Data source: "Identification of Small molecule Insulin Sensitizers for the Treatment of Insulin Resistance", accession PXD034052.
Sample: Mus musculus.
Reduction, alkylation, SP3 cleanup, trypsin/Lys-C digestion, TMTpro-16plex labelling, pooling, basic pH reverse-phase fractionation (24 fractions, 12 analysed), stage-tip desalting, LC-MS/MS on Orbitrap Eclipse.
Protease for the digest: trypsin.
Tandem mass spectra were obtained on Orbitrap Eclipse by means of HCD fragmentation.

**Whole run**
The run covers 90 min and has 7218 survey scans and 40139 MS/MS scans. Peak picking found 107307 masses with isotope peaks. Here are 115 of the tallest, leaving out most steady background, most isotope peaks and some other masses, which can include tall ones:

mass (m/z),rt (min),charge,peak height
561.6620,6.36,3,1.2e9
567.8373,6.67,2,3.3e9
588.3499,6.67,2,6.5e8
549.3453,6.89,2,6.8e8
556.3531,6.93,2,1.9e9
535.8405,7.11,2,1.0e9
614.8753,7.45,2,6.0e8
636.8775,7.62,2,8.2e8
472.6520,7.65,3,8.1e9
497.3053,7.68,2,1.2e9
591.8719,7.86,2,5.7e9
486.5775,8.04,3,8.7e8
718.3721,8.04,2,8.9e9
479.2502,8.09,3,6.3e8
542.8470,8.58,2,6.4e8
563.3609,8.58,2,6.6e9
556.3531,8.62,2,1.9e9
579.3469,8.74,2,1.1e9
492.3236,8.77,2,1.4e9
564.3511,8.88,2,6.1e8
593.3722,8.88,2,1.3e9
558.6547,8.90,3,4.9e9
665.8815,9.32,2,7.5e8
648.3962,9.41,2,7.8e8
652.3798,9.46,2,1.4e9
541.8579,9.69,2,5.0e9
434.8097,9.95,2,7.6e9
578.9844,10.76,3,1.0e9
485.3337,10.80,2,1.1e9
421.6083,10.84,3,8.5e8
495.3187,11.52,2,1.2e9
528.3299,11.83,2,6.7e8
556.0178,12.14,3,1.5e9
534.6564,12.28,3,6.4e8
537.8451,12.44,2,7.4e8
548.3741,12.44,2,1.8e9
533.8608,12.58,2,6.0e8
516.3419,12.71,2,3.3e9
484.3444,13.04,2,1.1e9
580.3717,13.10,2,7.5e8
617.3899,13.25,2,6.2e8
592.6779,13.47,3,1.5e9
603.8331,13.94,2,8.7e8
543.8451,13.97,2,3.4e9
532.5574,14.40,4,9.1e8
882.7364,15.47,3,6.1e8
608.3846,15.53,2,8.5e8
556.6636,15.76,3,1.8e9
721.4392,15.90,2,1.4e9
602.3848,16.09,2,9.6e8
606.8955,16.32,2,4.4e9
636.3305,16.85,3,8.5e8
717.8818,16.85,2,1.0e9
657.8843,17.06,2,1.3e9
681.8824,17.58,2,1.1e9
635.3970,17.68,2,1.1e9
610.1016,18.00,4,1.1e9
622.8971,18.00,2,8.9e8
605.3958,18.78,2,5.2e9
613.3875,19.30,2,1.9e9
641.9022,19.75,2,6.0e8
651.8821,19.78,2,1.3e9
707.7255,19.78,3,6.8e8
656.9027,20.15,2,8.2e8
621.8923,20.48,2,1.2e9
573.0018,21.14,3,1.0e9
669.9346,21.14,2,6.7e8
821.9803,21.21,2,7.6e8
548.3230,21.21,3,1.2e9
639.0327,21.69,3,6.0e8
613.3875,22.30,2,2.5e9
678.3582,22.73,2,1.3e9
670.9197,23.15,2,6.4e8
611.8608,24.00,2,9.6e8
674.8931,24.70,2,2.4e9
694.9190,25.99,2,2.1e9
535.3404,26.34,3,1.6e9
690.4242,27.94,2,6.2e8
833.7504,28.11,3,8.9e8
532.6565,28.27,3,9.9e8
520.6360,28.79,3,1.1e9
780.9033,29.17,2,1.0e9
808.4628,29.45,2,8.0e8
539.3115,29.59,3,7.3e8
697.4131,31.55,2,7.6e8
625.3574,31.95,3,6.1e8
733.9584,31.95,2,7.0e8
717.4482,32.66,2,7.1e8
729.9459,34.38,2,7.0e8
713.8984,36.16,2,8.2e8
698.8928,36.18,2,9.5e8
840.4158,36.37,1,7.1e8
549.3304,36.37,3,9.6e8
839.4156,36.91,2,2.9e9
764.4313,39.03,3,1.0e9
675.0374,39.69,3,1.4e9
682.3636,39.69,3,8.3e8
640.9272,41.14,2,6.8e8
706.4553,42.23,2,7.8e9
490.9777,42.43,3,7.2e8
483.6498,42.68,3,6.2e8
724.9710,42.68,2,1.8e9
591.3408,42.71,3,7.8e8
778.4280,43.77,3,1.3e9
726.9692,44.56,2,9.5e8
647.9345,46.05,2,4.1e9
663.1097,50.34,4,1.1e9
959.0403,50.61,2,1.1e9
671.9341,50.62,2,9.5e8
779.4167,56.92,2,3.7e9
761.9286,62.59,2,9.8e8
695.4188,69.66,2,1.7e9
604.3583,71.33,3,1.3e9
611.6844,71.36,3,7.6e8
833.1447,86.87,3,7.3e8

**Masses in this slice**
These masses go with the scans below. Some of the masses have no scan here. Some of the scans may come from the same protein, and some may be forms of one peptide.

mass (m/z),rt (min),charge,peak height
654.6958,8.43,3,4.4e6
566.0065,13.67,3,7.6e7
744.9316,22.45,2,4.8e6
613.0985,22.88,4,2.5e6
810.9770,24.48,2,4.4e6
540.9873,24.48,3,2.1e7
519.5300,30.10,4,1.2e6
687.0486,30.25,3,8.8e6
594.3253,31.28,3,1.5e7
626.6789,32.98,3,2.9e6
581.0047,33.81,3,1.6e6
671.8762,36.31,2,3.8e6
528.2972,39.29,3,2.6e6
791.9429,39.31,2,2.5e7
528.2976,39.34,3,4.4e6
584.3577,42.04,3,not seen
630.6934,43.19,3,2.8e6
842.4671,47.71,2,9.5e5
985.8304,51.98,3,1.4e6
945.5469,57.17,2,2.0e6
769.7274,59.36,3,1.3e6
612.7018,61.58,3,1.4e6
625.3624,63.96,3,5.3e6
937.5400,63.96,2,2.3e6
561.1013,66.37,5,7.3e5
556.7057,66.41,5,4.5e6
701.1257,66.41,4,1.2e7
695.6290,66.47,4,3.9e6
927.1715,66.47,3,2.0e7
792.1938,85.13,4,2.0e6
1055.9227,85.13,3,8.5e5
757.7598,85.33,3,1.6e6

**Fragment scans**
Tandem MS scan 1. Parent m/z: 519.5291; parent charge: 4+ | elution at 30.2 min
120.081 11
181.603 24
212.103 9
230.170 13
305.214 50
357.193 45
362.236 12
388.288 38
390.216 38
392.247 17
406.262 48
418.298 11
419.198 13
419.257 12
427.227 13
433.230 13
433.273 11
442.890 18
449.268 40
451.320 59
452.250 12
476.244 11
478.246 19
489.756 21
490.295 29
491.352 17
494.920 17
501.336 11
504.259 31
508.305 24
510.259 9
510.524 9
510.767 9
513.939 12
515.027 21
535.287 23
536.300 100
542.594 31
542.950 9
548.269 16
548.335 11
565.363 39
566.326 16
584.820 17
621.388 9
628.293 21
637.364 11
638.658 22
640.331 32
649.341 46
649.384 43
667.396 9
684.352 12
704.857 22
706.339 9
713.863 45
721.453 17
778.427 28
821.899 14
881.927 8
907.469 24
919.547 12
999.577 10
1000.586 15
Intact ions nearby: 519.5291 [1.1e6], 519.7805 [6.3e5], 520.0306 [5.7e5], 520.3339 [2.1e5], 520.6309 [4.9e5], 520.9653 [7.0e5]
ID: unassigned

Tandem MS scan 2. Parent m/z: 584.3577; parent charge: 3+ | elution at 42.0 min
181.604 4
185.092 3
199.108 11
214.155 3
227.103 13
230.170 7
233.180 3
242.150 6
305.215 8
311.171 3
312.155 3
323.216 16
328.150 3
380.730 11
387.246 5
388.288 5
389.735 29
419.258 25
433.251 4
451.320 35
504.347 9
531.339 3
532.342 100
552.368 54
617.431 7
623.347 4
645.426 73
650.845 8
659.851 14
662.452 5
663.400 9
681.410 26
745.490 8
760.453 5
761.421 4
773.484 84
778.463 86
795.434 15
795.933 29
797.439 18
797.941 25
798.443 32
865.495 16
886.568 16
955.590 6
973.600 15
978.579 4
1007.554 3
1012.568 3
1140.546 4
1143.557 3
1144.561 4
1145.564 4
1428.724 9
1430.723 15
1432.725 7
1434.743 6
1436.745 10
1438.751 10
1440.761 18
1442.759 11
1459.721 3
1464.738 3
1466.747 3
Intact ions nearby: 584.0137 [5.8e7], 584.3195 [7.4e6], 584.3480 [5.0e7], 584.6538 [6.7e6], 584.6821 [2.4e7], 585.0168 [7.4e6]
ID: [TMTpro]-NLLQLSPETK[TMTpro]
Confidence: very high, 99%
Fragment annotation:
- int. SP, 185.092
- int. PE-CO, 199.108
- int. LQ-CO, 214.155
- int. PE, 227.103
- int. LQ, 242.150
- intact tag, 305.215
- int. PET, 328.150
- y4-H2O^2, 380.730
- y4^2, 389.735
- b1, 419.258
- y5^2, 433.251
- y1, 451.320
- a2, 504.347
- b2, 532.342
- y2, 552.368
- a3, 617.431
- b3, 645.426
- y3-H2O, 663.400
- y3, 681.410
- a4, 745.490
- y4-H2O, 760.453
- b4, 773.484
- y4, 778.463
- y5, 865.495
- b5, 886.568
- b6-H2O, 955.590
- b6, 973.600
- y6, 978.579

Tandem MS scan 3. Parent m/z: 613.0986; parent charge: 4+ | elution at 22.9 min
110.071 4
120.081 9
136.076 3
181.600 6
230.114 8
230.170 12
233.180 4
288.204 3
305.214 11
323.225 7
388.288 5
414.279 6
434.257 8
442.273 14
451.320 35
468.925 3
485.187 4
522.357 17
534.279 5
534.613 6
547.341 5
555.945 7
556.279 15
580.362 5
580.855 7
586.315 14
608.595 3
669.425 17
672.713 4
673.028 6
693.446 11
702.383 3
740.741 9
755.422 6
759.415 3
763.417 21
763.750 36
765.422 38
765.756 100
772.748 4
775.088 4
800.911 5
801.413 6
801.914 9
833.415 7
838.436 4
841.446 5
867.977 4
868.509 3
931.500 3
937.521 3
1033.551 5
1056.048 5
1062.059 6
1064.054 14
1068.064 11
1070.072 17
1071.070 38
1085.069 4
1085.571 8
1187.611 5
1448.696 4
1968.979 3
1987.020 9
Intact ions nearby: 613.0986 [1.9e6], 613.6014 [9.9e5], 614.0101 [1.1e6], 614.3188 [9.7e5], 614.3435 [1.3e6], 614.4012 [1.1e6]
ID: [TMTpro]-ELQAAGK[TMTpro]SPEDLEK[TMTpro] with a sodium ion in place of a proton (+21.982 Da); the site is not settled
Confidence: low, 40%
Fragment annotation:
- intact tag, 305.214
- b1, 434.257
- y1, 451.320
- b2, 547.341
- y2, 580.362
- parent-H2O^4, 608.595
- y13^3, 672.713
- y3, 693.446

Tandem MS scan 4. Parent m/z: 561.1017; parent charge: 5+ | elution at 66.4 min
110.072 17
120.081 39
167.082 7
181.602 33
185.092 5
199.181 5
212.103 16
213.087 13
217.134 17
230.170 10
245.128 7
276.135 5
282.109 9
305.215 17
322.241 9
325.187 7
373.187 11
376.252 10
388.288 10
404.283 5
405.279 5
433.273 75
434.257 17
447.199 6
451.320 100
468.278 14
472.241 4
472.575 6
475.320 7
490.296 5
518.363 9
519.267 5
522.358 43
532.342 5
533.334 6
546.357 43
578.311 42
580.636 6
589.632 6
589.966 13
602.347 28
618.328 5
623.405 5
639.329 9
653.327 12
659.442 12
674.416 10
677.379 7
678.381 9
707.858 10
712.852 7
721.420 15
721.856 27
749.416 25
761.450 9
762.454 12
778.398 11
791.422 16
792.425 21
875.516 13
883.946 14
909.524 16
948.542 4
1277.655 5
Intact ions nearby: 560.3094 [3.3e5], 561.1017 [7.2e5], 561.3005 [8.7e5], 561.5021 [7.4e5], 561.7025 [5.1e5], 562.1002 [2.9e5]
ID: [TMTpro]-QLLTDFC[Carbamidomethyl]THLPNLPDSTAK[TMTpro], carrying a sodium ion in place of a proton (+21.982 Da) at an undetermined site
Confidence: high, 90%
Fragment annotation:
- immonium H, 110.072
- immonium F, 120.081
- int. PD-CO, 185.092
- int. PN, 212.103
- int. PD, 213.087
- intact tag, 305.215
- int. LPN, 325.187
- a1, 405.279
- b1, 433.273
- y1, 451.320
- a2, 518.363
- y2, 522.358
- b2, 546.357
- y3, 623.405
- b3, 659.442
- b9-H2O^2, 712.852
- b9^2, 721.856
- b10^2, 778.398
- b12^2, 883.946

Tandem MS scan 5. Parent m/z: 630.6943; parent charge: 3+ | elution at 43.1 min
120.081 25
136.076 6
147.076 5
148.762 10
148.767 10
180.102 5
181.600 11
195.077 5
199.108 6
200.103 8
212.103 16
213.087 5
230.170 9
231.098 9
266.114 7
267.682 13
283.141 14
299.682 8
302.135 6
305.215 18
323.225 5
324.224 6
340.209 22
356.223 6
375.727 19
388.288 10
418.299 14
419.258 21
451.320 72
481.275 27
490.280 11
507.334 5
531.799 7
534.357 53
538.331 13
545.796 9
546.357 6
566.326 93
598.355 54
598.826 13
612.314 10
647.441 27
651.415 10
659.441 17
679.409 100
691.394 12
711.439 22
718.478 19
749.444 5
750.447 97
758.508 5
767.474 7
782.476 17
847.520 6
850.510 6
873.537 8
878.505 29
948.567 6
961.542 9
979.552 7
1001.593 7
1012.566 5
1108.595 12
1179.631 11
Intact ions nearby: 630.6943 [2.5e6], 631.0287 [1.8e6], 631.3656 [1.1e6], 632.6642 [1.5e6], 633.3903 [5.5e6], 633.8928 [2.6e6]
ID: [TMTpro]-NFLAQTEALM[Oxidation]K[TMTpro]
Confidence: very high, 99%
Fragment annotation:
- immonium F, 120.081
- int. AQ, 200.103
- int. TE-H2O, 213.087
- int. TE, 231.098
- y2-CH4SO^2, 267.682
- y2^2, 299.682
- int. TEA, 302.135
- intact tag, 305.215
- y3-CH4SO^2, 324.224
- y3^2, 356.223
- b1, 419.258
- y1, 451.320
- y2-CH4SO, 534.357
- a2, 538.331
- b2, 566.326
- y2, 598.355
- y3-CH4SO, 647.441
- a3, 651.415
- b3, 679.409
- y3, 711.439
- y4-CH4SO, 718.478
- b4, 750.447
- y4, 782.476
- y5-CH4SO, 847.520
- a5, 850.510
- b5, 878.505
- y6-CH4SO, 948.567
- b6-H2O, 961.542
- b6, 979.552
- y6, 1012.566
- b7, 1108.595
- b8, 1179.631

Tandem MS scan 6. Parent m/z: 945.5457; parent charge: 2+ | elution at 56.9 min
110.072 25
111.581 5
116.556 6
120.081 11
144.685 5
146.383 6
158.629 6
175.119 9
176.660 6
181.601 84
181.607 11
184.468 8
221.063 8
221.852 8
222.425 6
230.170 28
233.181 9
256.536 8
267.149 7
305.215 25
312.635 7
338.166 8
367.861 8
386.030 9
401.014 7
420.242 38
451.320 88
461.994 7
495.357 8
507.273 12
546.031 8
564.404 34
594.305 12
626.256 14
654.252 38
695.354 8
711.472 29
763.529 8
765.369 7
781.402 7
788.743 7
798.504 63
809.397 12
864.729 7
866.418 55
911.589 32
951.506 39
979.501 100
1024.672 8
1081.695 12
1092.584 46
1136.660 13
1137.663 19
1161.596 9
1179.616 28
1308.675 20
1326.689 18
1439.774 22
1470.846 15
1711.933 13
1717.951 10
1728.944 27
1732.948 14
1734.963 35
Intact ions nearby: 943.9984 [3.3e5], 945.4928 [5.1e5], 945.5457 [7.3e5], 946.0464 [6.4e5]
ID: [TMTpro]-DSSTNGLISFIK[TMTpro]
Confidence: very high, 99%
Fragment annotation:
- immonium F, 120.081
- intact tag, 305.215
- b1, 420.242
- y1, 451.320
- b2, 507.273
- y2, 564.404
- b3, 594.305
- b4, 695.354
- y3, 711.472
- a5, 781.402
- y4, 798.504
- b5, 809.397
- b6, 866.418
- y5, 911.589
- a7, 951.506
- b7, 979.501
- y6, 1024.672
- y7, 1081.695
- b8, 1092.584
- b9-H2O, 1161.596
- b9, 1179.616
- b10-H2O, 1308.675
- b10, 1326.689
- b11, 1439.774
- y11, 1470.846

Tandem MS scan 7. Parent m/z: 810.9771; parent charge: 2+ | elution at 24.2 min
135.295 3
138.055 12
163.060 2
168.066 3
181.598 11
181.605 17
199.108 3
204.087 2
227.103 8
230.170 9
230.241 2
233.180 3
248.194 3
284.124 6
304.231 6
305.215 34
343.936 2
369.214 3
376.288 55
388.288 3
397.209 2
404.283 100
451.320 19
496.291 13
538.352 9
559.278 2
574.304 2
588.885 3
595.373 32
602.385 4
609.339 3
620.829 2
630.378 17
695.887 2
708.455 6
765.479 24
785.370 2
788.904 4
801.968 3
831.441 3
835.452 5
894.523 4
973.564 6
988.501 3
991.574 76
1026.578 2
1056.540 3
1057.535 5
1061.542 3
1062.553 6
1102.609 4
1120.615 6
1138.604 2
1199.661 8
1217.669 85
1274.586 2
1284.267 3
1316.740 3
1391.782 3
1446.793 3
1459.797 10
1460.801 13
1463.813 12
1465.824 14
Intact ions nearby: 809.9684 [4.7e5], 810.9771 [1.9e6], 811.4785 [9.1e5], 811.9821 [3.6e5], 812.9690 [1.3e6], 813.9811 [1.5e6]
ID: [TMTpro]-VPEPEGLGSK[TMTpro]
Confidence: very high, 99%
Fragment annotation:
- int. PE-CO, 199.108
- int. PE, 227.103
- int. PEG, 284.124
- intact tag, 305.215
- a1, 376.288
- int. PEGL, 397.209
- b1, 404.283
- y1, 451.320
- y7^2, 496.291
- y2, 538.352
- y3, 595.373
- a3, 602.385
- y9^2, 609.339
- b3, 630.378
- y4, 708.455
- y5, 765.479
- parent-H2O^2, 801.968
- y6, 894.523
- y7-H2O, 973.564
- y7, 991.574
- b7, 1026.578
- y8-H2O, 1102.609
- y8, 1120.615
- y9-H2O, 1199.661
- y9, 1217.669

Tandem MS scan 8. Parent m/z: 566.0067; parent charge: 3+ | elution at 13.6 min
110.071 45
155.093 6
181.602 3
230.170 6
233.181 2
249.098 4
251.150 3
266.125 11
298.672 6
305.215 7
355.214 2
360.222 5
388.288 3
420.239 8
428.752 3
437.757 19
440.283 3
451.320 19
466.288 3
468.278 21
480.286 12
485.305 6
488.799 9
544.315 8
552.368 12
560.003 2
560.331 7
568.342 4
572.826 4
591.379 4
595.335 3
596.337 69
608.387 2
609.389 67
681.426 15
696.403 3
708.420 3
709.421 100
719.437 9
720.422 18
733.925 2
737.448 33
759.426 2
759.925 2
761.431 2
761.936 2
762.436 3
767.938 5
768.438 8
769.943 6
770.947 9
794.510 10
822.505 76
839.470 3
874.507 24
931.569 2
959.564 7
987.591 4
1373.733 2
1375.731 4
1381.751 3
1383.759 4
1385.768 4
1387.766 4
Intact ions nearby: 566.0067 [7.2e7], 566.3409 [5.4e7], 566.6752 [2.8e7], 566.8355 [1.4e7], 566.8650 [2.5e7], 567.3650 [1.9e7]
ID: [TMTpro]-YQLIHQGTK[TMTpro]
Confidence: very high, 99%
Fragment annotation:
- immonium H, 110.071
- int. IH, 251.150
- int. HQ, 266.125
- intact tag, 305.215
- y4-H2O^2, 360.222
- y5-H2O^2, 428.752
- y5^2, 437.757
- a1, 440.283
- y1, 451.320
- b1, 468.278
- b5^2, 480.286
- b6^2, 544.315
- y2, 552.368
- parent-H2O^3, 560.003
- parent-NH3^3, 560.331
- a2, 568.342
- b7^2, 572.826
- y3-H2O, 591.379
- b2, 596.337
- y3, 609.389
- a3, 681.426
- b3, 709.421
- y4-H2O, 719.437
- y4-NH3, 720.422
- y4, 737.448
- a4, 794.510
- b4, 822.505
- y5, 874.507
- a5, 931.569
- b5, 959.564
- y6, 987.591

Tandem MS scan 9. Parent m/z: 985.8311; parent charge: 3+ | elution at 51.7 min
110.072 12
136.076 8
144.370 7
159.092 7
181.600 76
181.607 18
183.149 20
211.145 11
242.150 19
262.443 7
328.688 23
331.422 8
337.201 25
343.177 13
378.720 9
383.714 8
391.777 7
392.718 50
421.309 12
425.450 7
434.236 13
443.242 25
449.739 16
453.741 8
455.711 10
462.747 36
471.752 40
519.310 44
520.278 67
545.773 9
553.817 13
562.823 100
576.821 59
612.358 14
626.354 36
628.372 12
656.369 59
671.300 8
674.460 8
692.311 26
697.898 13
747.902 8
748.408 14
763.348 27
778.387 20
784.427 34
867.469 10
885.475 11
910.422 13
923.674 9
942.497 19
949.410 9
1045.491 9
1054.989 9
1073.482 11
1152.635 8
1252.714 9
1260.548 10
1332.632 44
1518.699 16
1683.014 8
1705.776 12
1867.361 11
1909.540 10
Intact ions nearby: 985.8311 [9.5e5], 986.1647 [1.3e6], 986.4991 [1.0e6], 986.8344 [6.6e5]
ID: [TMTpro]-VDHQTGPIVWGEPGTNGQHAFYQL
Confidence: very high, 99%
Fragment annotation:
- immonium H, 110.072
- immonium Y, 136.076
- immonium W, 159.092
- int. PI-CO, 183.149
- int. PI, 211.145
- y2-H2O, 242.150
- b3^2, 328.688
- int. VWG, 343.177
- b4-H2O^2, 383.714
- b4^2, 392.718
- b5-H2O^2, 434.236
- b5^2, 443.242
- b6-H2O^2, 462.747
- b6^2, 471.752
- b2, 519.310
- b7^2, 520.278
- b8^2, 576.821
- b9^2, 626.354
- a3, 628.372
- b3, 656.369
- b11^2, 747.902
- b11^2 isotope, 748.408
- y6, 778.387
- b4, 784.427
- b5-H2O, 867.469
- b5, 885.475
- b6, 942.497
- b8, 1152.635
- y12, 1332.632
- y14, 1518.699

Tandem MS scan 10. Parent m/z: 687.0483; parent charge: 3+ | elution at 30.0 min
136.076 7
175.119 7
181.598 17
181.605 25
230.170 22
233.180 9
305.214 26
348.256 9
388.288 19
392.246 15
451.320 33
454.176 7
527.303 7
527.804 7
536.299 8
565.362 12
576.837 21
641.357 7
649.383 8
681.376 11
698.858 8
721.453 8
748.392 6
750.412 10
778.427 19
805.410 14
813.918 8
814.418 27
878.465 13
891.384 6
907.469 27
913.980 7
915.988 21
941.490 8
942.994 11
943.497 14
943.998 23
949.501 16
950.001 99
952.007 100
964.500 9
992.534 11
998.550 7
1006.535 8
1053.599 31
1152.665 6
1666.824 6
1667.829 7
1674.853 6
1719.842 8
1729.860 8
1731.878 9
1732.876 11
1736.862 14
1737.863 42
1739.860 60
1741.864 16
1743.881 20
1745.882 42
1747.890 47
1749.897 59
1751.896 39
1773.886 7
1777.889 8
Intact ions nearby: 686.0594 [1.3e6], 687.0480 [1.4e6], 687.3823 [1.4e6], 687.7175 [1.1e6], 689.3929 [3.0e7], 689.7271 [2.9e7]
ID: unknown

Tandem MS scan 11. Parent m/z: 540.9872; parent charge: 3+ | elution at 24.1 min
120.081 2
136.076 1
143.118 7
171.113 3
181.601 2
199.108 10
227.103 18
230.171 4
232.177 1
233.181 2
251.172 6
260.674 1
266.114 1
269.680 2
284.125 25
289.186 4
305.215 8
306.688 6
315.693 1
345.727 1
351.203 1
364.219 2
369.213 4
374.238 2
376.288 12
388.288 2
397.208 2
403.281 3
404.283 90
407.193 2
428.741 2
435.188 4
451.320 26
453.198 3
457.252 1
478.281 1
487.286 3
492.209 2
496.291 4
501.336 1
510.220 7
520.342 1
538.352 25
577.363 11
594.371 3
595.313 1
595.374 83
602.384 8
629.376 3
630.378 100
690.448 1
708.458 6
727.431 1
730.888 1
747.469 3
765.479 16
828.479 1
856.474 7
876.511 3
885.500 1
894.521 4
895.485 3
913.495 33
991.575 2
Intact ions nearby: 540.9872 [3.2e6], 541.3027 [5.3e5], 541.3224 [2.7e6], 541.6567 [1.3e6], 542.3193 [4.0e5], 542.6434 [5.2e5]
The same neutral mass as scan 7, in a different charge state and at about the same time. Recurring here: that scan's y1, y2, y3, y4, y5, y6, y7 and y7^2.
ID: [TMTpro]-VPEPEGLGSK[TMTpro]
Confidence: very high, 99%
Fragment annotation:
- int. GL-CO, 143.118
- int. GL, 171.113
- int. PE-CO, 199.108
- int. PE, 227.103
- y2-H2O^2, 260.674
- int. PEG-H2O, 266.114
- y2^2, 269.680
- int. PEG, 284.125
- y3-H2O^2, 289.186
- intact tag, 305.215
- y4-H2O^2, 345.727
- y5-H2O^2, 374.238
- a1, 376.288
- int. PEGL, 397.208
- b1, 404.283
- y1, 451.320
- int. PEPE, 453.198
- y7-H2O^2, 487.286
- y7^2, 496.291
- b2, 501.336
- int. PEPEG, 510.220
- y2-H2O, 520.342
- y2, 538.352
- y3-H2O, 577.363
- y3, 595.374
- a3, 602.384
- b3, 630.378
- y4-H2O, 690.448
- y4, 708.458
- b4, 727.431
- y5-H2O, 747.469
- y5, 765.479
- a5, 828.479
- b5, 856.474
- y6-H2O, 876.511
- a6, 885.500
- y6, 894.521
- b6-H2O, 895.485
- b6, 913.495
- y7, 991.575

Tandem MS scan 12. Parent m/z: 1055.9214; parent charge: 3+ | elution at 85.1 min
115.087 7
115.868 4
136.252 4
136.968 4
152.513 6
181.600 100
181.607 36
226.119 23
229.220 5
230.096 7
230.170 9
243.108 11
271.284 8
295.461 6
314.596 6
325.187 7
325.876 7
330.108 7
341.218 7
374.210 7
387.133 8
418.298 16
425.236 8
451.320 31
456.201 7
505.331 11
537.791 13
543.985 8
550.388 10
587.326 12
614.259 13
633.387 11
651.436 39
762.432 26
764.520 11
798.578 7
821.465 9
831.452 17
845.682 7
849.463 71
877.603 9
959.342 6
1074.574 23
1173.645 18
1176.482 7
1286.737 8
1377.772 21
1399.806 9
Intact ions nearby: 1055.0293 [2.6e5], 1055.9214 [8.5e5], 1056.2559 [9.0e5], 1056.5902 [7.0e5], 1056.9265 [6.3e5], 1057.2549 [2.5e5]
ID: [TMTpro]-LSQESPQVLLNQFPC[Carbamidomethyl]ENLLTVK[TMTpro]
Confidence: very high, 99%
Fragment annotation:
- int. PQ, 226.119
- int. NQ, 243.108
- int. PQV, 325.187
- int. QVL, 341.218
- int. PC[Carbamidomethyl]E, 387.133
- b1, 418.298
- y1, 451.320
- b2, 505.331
- y2, 550.388
- int. PC[Carbamidomethyl]ENL, 614.259
- b3, 633.387
- y3, 651.436
- b4, 762.432
- y4, 764.520
- a5, 821.465
- b5-H2O, 831.452
- b5, 849.463
- y5, 877.603
- b7, 1074.574
- b8, 1173.645
- b9, 1286.737
- y9, 1377.772
- b10, 1399.806

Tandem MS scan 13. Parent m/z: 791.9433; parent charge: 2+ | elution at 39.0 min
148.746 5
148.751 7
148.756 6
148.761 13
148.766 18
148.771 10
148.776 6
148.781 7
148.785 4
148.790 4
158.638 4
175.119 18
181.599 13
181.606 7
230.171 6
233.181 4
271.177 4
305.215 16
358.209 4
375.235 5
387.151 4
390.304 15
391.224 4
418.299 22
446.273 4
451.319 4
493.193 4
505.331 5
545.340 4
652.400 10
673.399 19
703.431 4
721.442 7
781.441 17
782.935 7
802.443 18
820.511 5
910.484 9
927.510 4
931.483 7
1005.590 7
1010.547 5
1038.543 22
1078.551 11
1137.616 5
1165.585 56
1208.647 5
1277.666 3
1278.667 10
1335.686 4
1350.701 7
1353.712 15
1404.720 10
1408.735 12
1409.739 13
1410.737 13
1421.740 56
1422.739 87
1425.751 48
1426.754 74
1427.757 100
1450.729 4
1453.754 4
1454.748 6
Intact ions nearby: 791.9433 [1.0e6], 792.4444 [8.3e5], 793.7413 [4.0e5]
ID: [TMTpro]-ISFEEQVASIR
Confidence: very high, 99%
Fragment annotation:
- y1, 175.119
- y2-NH3, 271.177
- intact tag, 305.215
- y3-NH3, 358.209
- y3, 375.235
- int. EEQ, 387.151
- a1, 390.304
- b1, 418.299
- y4, 446.273
- int. SFEE, 493.193
- b2, 505.331
- y5, 545.340
- b3, 652.400
- y6, 673.399
- b4, 781.441
- parent-H2O^2, 782.935
- y7, 802.443
- b5, 910.484
- y8, 931.483
- a6, 1010.547
- b6, 1038.543
- y9, 1078.551
- b7, 1137.616
- y10, 1165.585
- b8, 1208.647
- b9-H2O, 1277.666

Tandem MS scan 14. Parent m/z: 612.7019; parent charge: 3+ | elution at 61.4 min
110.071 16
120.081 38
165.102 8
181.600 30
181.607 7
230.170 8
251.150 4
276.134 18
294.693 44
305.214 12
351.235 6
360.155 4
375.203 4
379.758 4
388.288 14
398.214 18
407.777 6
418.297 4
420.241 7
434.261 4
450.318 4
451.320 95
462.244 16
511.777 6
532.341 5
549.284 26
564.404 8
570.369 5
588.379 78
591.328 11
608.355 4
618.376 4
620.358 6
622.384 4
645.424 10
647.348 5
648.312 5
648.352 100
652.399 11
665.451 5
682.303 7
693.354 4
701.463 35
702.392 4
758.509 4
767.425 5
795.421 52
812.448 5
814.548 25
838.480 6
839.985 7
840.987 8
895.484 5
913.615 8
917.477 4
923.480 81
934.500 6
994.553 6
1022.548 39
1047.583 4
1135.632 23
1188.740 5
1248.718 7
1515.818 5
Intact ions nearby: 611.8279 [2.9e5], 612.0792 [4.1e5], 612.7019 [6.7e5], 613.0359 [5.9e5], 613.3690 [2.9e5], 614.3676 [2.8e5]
ID: [TMTpro]-DEVFQVLLHK[TMTpro]
Confidence: very high, 99%
Fragment annotation:
- immonium H, 110.071
- immonium F, 120.081
- int. LH, 251.150
- int. FQ, 276.134
- y2^2, 294.693
- intact tag, 305.214
- y3^2, 351.235
- int. VFQ, 375.203
- y4^2, 407.777
- b1, 420.241
- y1, 451.320
- b2, 549.284
- y2-H2O, 570.369
- y2, 588.379
- a3, 620.358
- b3, 648.352
- y3, 701.463
- a4, 767.425
- b4, 795.421
- y4, 814.548
- a5, 895.484
- y5, 913.615
- b5, 923.480
- a6, 994.553
- b6, 1022.548
- b7, 1135.632
- y7, 1188.740
- b8, 1248.718

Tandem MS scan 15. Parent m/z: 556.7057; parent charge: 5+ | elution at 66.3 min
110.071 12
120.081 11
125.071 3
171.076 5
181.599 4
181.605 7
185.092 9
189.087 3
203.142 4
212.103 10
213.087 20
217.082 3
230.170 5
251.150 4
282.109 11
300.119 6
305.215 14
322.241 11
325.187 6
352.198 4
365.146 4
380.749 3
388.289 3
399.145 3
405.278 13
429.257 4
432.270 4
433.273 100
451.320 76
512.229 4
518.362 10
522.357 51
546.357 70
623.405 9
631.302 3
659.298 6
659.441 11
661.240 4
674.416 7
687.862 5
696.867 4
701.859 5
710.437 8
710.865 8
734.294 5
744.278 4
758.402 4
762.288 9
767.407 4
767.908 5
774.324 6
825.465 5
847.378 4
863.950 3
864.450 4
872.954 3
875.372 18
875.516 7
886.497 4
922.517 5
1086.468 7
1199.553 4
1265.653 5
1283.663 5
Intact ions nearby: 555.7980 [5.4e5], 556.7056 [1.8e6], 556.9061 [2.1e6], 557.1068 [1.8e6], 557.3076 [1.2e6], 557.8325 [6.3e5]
Relative to scan 4, the neutral mass is about 21.98 Da lighter. The peaks in common include that scan's b1, b2, b3, y1, y2 and y3. Shifted by that mass, divided by the ion's charge: that scan's b9^2 to 710.865, b10^2 to 767.407, b12^2 to 872.954.
ID: [TMTpro]-QLLTDFC[Carbamidomethyl]THLPNLPDSTAK[TMTpro]
Confidence: very high, 99%
Fragment annotation:
- immonium H, 110.071
- immonium F, 120.081
- int. ST-H2O, 171.076
- int. PD-CO, 185.092
- int. ST, 189.087
- int. PN, 212.103
- int. PD, 213.087
- int. TD, 217.082
- int. HL, 251.150
- int. PDS-H2O, 282.109
- int. PDS, 300.119
- intact tag, 305.215
- int. LPN, 325.187
- int. THL, 352.198
- int. C[Carbamidomethyl]TH, 399.145
- a1, 405.278
- b1, 433.273
- y1, 451.320
- int. C[Carbamidomethyl]THL, 512.229
- a2, 518.362
- y2, 522.357
- b2, 546.357
- y3, 623.405
- b3, 659.441
- b9-H2O^2, 701.859
- y4, 710.437
- b9^2, 710.865
- b10-H2O^2, 758.402
- b10^2, 767.407
- b10^2 isotope, 767.908
- y5, 825.465
- b12-H2O^2, 863.950
- b12-NH3^2, 864.450
- b12^2, 872.954
- b5, 875.516
- y6, 922.517
- b8-H2O, 1265.653
- b8, 1283.663

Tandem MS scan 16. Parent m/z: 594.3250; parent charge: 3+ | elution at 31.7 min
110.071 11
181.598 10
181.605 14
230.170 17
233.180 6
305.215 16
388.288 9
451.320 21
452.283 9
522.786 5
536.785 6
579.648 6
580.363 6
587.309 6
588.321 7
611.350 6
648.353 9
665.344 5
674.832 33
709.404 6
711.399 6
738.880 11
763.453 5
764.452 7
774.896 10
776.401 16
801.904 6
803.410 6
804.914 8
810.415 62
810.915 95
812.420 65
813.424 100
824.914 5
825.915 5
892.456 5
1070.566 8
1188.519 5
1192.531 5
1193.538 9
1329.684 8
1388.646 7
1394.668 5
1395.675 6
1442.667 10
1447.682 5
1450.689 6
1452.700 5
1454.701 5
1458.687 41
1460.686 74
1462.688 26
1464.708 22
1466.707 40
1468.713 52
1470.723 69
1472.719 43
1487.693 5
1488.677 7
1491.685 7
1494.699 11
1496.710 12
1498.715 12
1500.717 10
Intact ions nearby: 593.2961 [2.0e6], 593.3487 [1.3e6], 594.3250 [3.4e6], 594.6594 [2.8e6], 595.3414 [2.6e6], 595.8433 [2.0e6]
ID: [TMTpro]-FTASPLEEEK[TMTpro], carrying a sodium ion in place of a proton (+21.982 Da) at an undetermined site
Confidence: low, 40%
Fragment annotation:
- intact tag, 305.215
- y1, 451.320
- b1, 452.283
- y2, 580.363
- parent-H2O^3, 588.321
- y9^2, 665.344
- y3, 709.404
- b4, 711.399
- y6, 1070.566
- y9, 1329.684

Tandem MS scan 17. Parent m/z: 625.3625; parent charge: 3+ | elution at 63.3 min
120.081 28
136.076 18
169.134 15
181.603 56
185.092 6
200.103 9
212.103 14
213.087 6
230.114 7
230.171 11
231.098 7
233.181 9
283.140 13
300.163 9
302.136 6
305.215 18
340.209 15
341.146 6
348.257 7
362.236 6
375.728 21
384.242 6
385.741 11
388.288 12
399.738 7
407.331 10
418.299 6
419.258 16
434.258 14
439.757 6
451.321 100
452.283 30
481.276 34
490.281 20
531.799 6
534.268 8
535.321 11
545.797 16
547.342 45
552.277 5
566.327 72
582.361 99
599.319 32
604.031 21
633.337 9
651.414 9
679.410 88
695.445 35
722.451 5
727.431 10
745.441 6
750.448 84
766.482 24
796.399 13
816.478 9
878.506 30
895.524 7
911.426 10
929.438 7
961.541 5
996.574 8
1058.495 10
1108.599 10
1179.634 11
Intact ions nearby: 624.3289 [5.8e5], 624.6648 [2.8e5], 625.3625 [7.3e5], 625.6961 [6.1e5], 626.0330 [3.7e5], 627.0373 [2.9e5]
Against scan 5, this peptide measures about 16.00 Da lighter. The peaks in common include scan 5's b1, b2, b3, b4, b5, b7, b8 and y1. Moved by the same mass: that scan's y2 to 582.361, y3 to 695.445, y4 to 766.482, y6 to 996.574.
ID: [TMTpro]-NFLAQTEALMK[TMTpro]
Confidence: very high, 99%
Fragment annotation:
- immonium F, 120.081
- int. AQ, 200.103
- int. QT-H2O, 212.103
- int. TE-H2O, 213.087
- int. QT, 230.114
- int. TE, 231.098
- int. TEA, 302.136
- intact tag, 305.215
- b1, 419.258
- y5-NH3^2, 439.757
- y1, 451.321
- y6-NH3^2, 490.281
- b2, 566.327
- y2, 582.361
- a3, 651.414
- b3, 679.410
- y3, 695.445
- a4, 722.451
- b4, 750.448
- y4, 766.482
- b5, 878.506
- y5, 895.524
- b6-H2O, 961.541
- y6, 996.574
- b7, 1108.599
- b8, 1179.634

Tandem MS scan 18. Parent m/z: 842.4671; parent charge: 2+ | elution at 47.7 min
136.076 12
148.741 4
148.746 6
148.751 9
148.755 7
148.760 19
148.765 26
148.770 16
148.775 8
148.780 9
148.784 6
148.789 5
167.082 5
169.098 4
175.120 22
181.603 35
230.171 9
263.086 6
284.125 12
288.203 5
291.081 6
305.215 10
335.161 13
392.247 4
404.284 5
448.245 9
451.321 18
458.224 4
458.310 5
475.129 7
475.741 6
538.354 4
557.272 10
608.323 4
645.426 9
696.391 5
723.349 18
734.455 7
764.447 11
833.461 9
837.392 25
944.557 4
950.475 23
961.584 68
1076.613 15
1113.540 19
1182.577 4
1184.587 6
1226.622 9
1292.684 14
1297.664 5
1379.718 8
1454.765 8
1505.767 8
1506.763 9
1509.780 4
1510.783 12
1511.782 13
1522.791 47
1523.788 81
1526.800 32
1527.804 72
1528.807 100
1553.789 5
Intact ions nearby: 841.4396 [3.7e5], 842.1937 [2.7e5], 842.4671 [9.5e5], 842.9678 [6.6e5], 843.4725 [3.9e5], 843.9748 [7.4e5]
ID: [TMTpro]-SSEDNLYLAVLR
Confidence: very high, 99%
Fragment annotation:
- immonium Y, 136.076
- y1, 175.120
- y2, 288.203
- intact tag, 305.215
- b1, 392.247
- y4, 458.310
- b3, 608.323
- b4, 723.349
- y6, 734.455
- parent-H2O^2, 833.461
- b5, 837.392
- y8-NH3, 944.557
- b6, 950.475
- y8, 961.584
- y9, 1076.613
- b7, 1113.540
- b8, 1226.622
- y11, 1292.684
- b9, 1297.664

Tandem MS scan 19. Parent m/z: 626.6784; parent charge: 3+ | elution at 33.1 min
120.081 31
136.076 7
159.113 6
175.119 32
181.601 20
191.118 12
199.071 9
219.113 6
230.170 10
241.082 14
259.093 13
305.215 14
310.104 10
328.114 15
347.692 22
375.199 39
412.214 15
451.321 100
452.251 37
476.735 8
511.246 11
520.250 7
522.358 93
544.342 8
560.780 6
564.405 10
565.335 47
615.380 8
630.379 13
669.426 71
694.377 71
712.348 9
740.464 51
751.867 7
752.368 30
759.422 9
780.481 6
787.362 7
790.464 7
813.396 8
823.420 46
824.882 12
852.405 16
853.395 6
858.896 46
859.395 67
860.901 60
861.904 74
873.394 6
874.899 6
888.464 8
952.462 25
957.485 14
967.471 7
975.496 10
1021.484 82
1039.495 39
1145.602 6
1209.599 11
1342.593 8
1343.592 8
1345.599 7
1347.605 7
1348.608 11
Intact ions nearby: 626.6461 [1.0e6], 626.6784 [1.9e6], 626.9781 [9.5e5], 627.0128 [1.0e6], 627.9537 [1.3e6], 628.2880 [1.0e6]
ID: [TMTpro]-M[Oxidation]LEEESVAFAK[TMTpro]
Confidence: very high, 99%
Fragment annotation:
- immonium F, 120.081
- int. AF-CO, 191.118
- int. AF, 219.113
- int. EE-H2O, 241.082
- int. EE, 259.093
- intact tag, 305.215
- y1, 451.321
- b1, 452.251
- y2, 522.358
- b2, 565.335
- b3-CH4SO, 630.379
- y3, 669.426
- b3, 694.377
- y4, 740.464
- b4-CH4SO, 759.422
- b4, 823.420
- b5-CH4SO, 888.464
- b5, 952.462
- b6-CH4SO, 975.496
- b6-H2O, 1021.484
- b6, 1039.495
- b8-CH4SO, 1145.602
- b8, 1209.599

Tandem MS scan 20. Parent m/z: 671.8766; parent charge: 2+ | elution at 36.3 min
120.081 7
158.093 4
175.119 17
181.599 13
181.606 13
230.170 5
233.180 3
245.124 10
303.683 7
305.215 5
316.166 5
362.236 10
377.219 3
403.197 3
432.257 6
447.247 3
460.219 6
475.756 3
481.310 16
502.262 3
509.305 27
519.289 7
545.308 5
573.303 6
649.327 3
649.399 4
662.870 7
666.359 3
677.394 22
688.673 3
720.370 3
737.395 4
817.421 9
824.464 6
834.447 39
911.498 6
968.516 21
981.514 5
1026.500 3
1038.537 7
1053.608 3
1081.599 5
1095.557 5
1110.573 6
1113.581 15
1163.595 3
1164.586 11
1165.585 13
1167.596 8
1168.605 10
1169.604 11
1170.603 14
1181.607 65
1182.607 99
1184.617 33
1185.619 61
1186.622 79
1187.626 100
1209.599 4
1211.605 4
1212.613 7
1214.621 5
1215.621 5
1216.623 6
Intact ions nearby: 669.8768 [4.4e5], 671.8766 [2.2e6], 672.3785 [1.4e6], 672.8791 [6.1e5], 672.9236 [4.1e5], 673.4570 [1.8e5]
ID: [TMTpro]-GFPAFSGISR
Confidence: very high, 99%
Fragment annotation:
- immonium F, 120.081
- y1-NH3, 158.093
- y1, 175.119
- y2-NH3, 245.124
- intact tag, 305.215
- int. FPA, 316.166
- b1, 362.236
- int. PAFS, 403.197
- y4, 432.257
- int. PAFSG, 460.219
- a2, 481.310
- y5-NH3, 502.262
- b2, 509.305
- y5, 519.289
- int. PAFSGI, 573.303
- y6-NH3, 649.327
- a4, 649.399
- parent-H2O^2, 662.870
- y6, 666.359
- b4, 677.394
- y7-NH3, 720.370
- y7, 737.395
- y8-NH3, 817.421
- b5, 824.464
- y8, 834.447
- b6, 911.498
- b7, 968.516
- y9, 981.514
- a8, 1053.608
- b8, 1081.599

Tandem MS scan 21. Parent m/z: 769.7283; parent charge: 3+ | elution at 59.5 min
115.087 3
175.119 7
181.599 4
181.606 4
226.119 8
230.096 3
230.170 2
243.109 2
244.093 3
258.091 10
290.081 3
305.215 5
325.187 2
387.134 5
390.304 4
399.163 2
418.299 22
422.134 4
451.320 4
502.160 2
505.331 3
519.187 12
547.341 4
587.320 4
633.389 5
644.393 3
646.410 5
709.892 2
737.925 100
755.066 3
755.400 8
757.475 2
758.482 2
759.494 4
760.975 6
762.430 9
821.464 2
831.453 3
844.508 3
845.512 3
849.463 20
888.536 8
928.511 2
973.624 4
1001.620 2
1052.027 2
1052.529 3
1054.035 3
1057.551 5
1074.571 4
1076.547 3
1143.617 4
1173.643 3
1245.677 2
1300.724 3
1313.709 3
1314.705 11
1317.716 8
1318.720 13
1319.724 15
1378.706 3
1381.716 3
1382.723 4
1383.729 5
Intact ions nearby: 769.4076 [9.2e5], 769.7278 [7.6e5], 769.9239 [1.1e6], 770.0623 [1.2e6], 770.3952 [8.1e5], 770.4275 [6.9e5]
Relative to scan 12, the neutral mass is about 858.58 Da lighter. Recurring here: that scan's b1, b2, b3, b4, b5, b7 and b8. Shifted by that mass: that scan's y9 to 519.187 (y4 here).
ID: [TMTpro]-LSQESPQVLLNQFPC[Carbamidomethyl]EN
Confidence: very high, 99%
Fragment annotation:
- y2-H2O, 244.093
- intact tag, 305.215
- int. PQV, 325.187
- int. PC[Carbamidomethyl]E, 387.134
- a1, 390.304
- b1, 418.299
- y3, 422.134
- y4-NH3, 502.160
- b2, 505.331
- y4, 519.187
- b3, 633.389
- b4, 762.430
- a5, 821.464
- b5-H2O, 831.453
- b5, 849.463
- b6-H2O, 928.511
- b7-NH3, 1057.551
- b7, 1074.571
- b8, 1173.643

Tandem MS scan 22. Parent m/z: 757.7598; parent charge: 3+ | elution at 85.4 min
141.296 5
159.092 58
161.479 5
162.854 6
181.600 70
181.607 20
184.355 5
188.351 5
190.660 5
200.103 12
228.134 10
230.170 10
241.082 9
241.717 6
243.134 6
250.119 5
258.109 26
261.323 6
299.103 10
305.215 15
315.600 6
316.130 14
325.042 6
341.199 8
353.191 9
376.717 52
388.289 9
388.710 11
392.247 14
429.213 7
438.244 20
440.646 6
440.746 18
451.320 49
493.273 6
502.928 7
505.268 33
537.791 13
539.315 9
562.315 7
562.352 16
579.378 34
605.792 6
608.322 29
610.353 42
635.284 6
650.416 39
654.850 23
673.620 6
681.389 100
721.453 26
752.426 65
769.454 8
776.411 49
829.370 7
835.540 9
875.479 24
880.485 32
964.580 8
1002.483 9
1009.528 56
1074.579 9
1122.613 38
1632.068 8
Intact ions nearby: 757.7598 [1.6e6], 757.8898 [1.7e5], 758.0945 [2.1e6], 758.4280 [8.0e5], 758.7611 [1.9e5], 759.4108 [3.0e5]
ID: [TMTpro]-SFAAAQELWELAAQK[TMTpro]
Confidence: very high, 99%
Fragment annotation:
- immonium W, 159.092
- int. AQ, 200.103
- int. EL, 243.134
- int. QE, 258.109
- intact tag, 305.215
- int. WE, 316.130
- b1, 392.247
- int. ELW, 429.213
- y1, 451.320
- b2, 539.315
- y2-NH3, 562.352
- y2, 579.378
- b3, 610.353
- y3, 650.416
- b4, 681.389
- y4, 721.453
- b5, 752.426
- b6, 880.485
- b7, 1009.528
- b8, 1122.613

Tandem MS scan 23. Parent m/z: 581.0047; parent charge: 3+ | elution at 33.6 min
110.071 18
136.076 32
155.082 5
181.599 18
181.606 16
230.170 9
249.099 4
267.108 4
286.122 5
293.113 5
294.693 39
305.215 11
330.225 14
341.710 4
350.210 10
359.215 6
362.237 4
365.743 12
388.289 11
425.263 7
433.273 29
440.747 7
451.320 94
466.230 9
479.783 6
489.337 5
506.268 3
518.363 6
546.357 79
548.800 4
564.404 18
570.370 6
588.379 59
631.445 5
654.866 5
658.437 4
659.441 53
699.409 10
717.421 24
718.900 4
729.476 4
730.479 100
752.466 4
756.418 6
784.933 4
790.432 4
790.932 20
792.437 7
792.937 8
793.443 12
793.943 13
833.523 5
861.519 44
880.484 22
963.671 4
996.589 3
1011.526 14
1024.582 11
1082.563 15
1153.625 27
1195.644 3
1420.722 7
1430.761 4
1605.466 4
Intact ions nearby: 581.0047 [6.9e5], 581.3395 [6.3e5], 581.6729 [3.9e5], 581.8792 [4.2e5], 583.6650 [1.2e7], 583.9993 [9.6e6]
ID: [TMTpro]-GALIAMYEHK[TMTpro]
Confidence: very high, 99%
Fragment annotation:
- immonium H, 110.071
- immonium Y, 136.076
- int. EH-H2O, 249.099
- int. EH, 267.108
- int. YE, 293.113
- y2^2, 294.693
- intact tag, 305.215
- y3-H2O^2, 350.210
- y3^2, 359.215
- b1, 362.237
- b2, 433.273
- y4^2, 440.747
- y1, 451.320
- y5^2, 506.268
- a3, 518.363
- b3, 546.357
- y2-H2O, 570.370
- y2, 588.379
- a4, 631.445
- y8^2, 654.866
- b4, 659.441
- y3-H2O, 699.409
- y3, 717.421
- b5, 730.479
- a6, 833.523
- b6, 861.519
- y4, 880.484
- a7, 996.589
- y5, 1011.526
- b7, 1024.582
- y6, 1082.563
- b8, 1153.625
- y7, 1195.644

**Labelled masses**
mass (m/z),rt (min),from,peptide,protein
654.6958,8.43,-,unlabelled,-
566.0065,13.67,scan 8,[TMTpro]-YQLIHQGTK[TMTpro],Gpi
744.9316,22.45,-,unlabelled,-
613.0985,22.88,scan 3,"[TMTpro]-ELQAAGK[TMTpro]SPEDLEK[TMTpro] and a sodium ion in place of a proton (+21.982 Da), position not fixed by the fragments (only a guess)","Gpi, if the peptide is right"
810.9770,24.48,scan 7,[TMTpro]-VPEPEGLGSK[TMTpro],Plec
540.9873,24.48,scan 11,[TMTpro]-VPEPEGLGSK[TMTpro],Plec
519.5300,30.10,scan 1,unlabelled,-
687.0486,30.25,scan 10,unlabelled,-
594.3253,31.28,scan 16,[TMTpro]-FTASPLEEEK[TMTpro] + a sodium ion in place of a proton (+21.982 Da) (site open) (only a guess),"Blvra, if the peptide is right"
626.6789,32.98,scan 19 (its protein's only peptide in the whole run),[TMTpro]-M[Oxidation]LEEESVAFAK[TMTpro],Septin10 (rests on one peptide)
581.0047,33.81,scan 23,[TMTpro]-GALIAMYEHK[TMTpro],Gpi
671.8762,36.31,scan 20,[TMTpro]-GFPAFSGISR,Blvra
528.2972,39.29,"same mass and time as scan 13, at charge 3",[TMTpro]-ISFEEQVASIR,Cops4
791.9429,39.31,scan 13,[TMTpro]-ISFEEQVASIR,Cops4
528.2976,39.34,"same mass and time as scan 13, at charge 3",[TMTpro]-ISFEEQVASIR,Cops4
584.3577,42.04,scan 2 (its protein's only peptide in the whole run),[TMTpro]-NLLQLSPETK[TMTpro],Ube4a (rests on one peptide)
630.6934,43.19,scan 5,[TMTpro]-NFLAQTEALM[Oxidation]K[TMTpro],Gpi
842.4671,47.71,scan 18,[TMTpro]-SSEDNLYLAVLR,Plec
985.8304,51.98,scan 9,[TMTpro]-VDHQTGPIVWGEPGTNGQHAFYQL,Gpi
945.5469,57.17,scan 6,[TMTpro]-DSSTNGLISFIK[TMTpro],Gpi
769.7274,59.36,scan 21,[TMTpro]-LSQESPQVLLNQFPC[Carbamidomethyl]EN,Ttll12
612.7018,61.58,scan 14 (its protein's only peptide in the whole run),[TMTpro]-DEVFQVLLHK[TMTpro],Lnx2 (rests on one peptide)
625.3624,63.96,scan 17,[TMTpro]-NFLAQTEALMK[TMTpro],Gpi
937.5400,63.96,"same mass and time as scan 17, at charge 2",[TMTpro]-NFLAQTEALMK[TMTpro],Gpi
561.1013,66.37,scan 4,[TMTpro]-QLLTDFC[Carbamidomethyl]THLPNLPDSTAK[TMTpro] + a sodium ion in place of a proton (+21.982 Da) (site open),Cops4
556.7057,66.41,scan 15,[TMTpro]-QLLTDFC[Carbamidomethyl]THLPNLPDSTAK[TMTpro],Cops4
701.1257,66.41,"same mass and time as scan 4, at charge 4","[TMTpro]-QLLTDFC[Carbamidomethyl]THLPNLPDSTAK[TMTpro] and a sodium ion in place of a proton (+21.982 Da), position not fixed by the fragments",Cops4
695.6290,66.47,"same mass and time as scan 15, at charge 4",[TMTpro]-QLLTDFC[Carbamidomethyl]THLPNLPDSTAK[TMTpro],Cops4
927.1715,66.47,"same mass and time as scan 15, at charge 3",[TMTpro]-QLLTDFC[Carbamidomethyl]THLPNLPDSTAK[TMTpro],Cops4
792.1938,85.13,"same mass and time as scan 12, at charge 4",[TMTpro]-LSQESPQVLLNQFPC[Carbamidomethyl]ENLLTVK[TMTpro],Ttll12
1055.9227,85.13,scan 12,[TMTpro]-LSQESPQVLLNQFPC[Carbamidomethyl]ENLLTVK[TMTpro],Ttll12
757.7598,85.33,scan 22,[TMTpro]-SFAAAQELWELAAQK[TMTpro],Blvra

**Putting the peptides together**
- Scans 4, 13 and 15: 2 peptides of COP9 signalosome complex subunit 4 (Cops4, O88544). These scans cover residues 64-82 and 97-107 of its 406 residues.
- Scans 5, 6, 8, 9, 17 and 23: 5 peptides of Glucose-6-phosphate isomerase (Gpi, P06745). These scans cover residues 371-400, 428-438, 488-497 and 539-550 of its 558 residues. Scan 3 may belong here too.
- Scans 7, 11 and 18: 2 peptides of Isoform PLEC-1A of Plectin (Plec, Q9QXS1-3). These scans cover residues 8-17 and 20-31 of its 4543 residues.
- Scans 12 and 21: 2 peptides of Tubulin--tyrosine ligase-like protein 12 (Ttll12, Q3UDE2). These scans cover residues 342-363 of its 639 residues.
- Scans 20 and 22: 2 peptides of Biliverdin reductase A (Blvra, Q9CY64). These scans cover residues 102-116 and 162-171 of its 295 residues. Scan 16 may belong here too.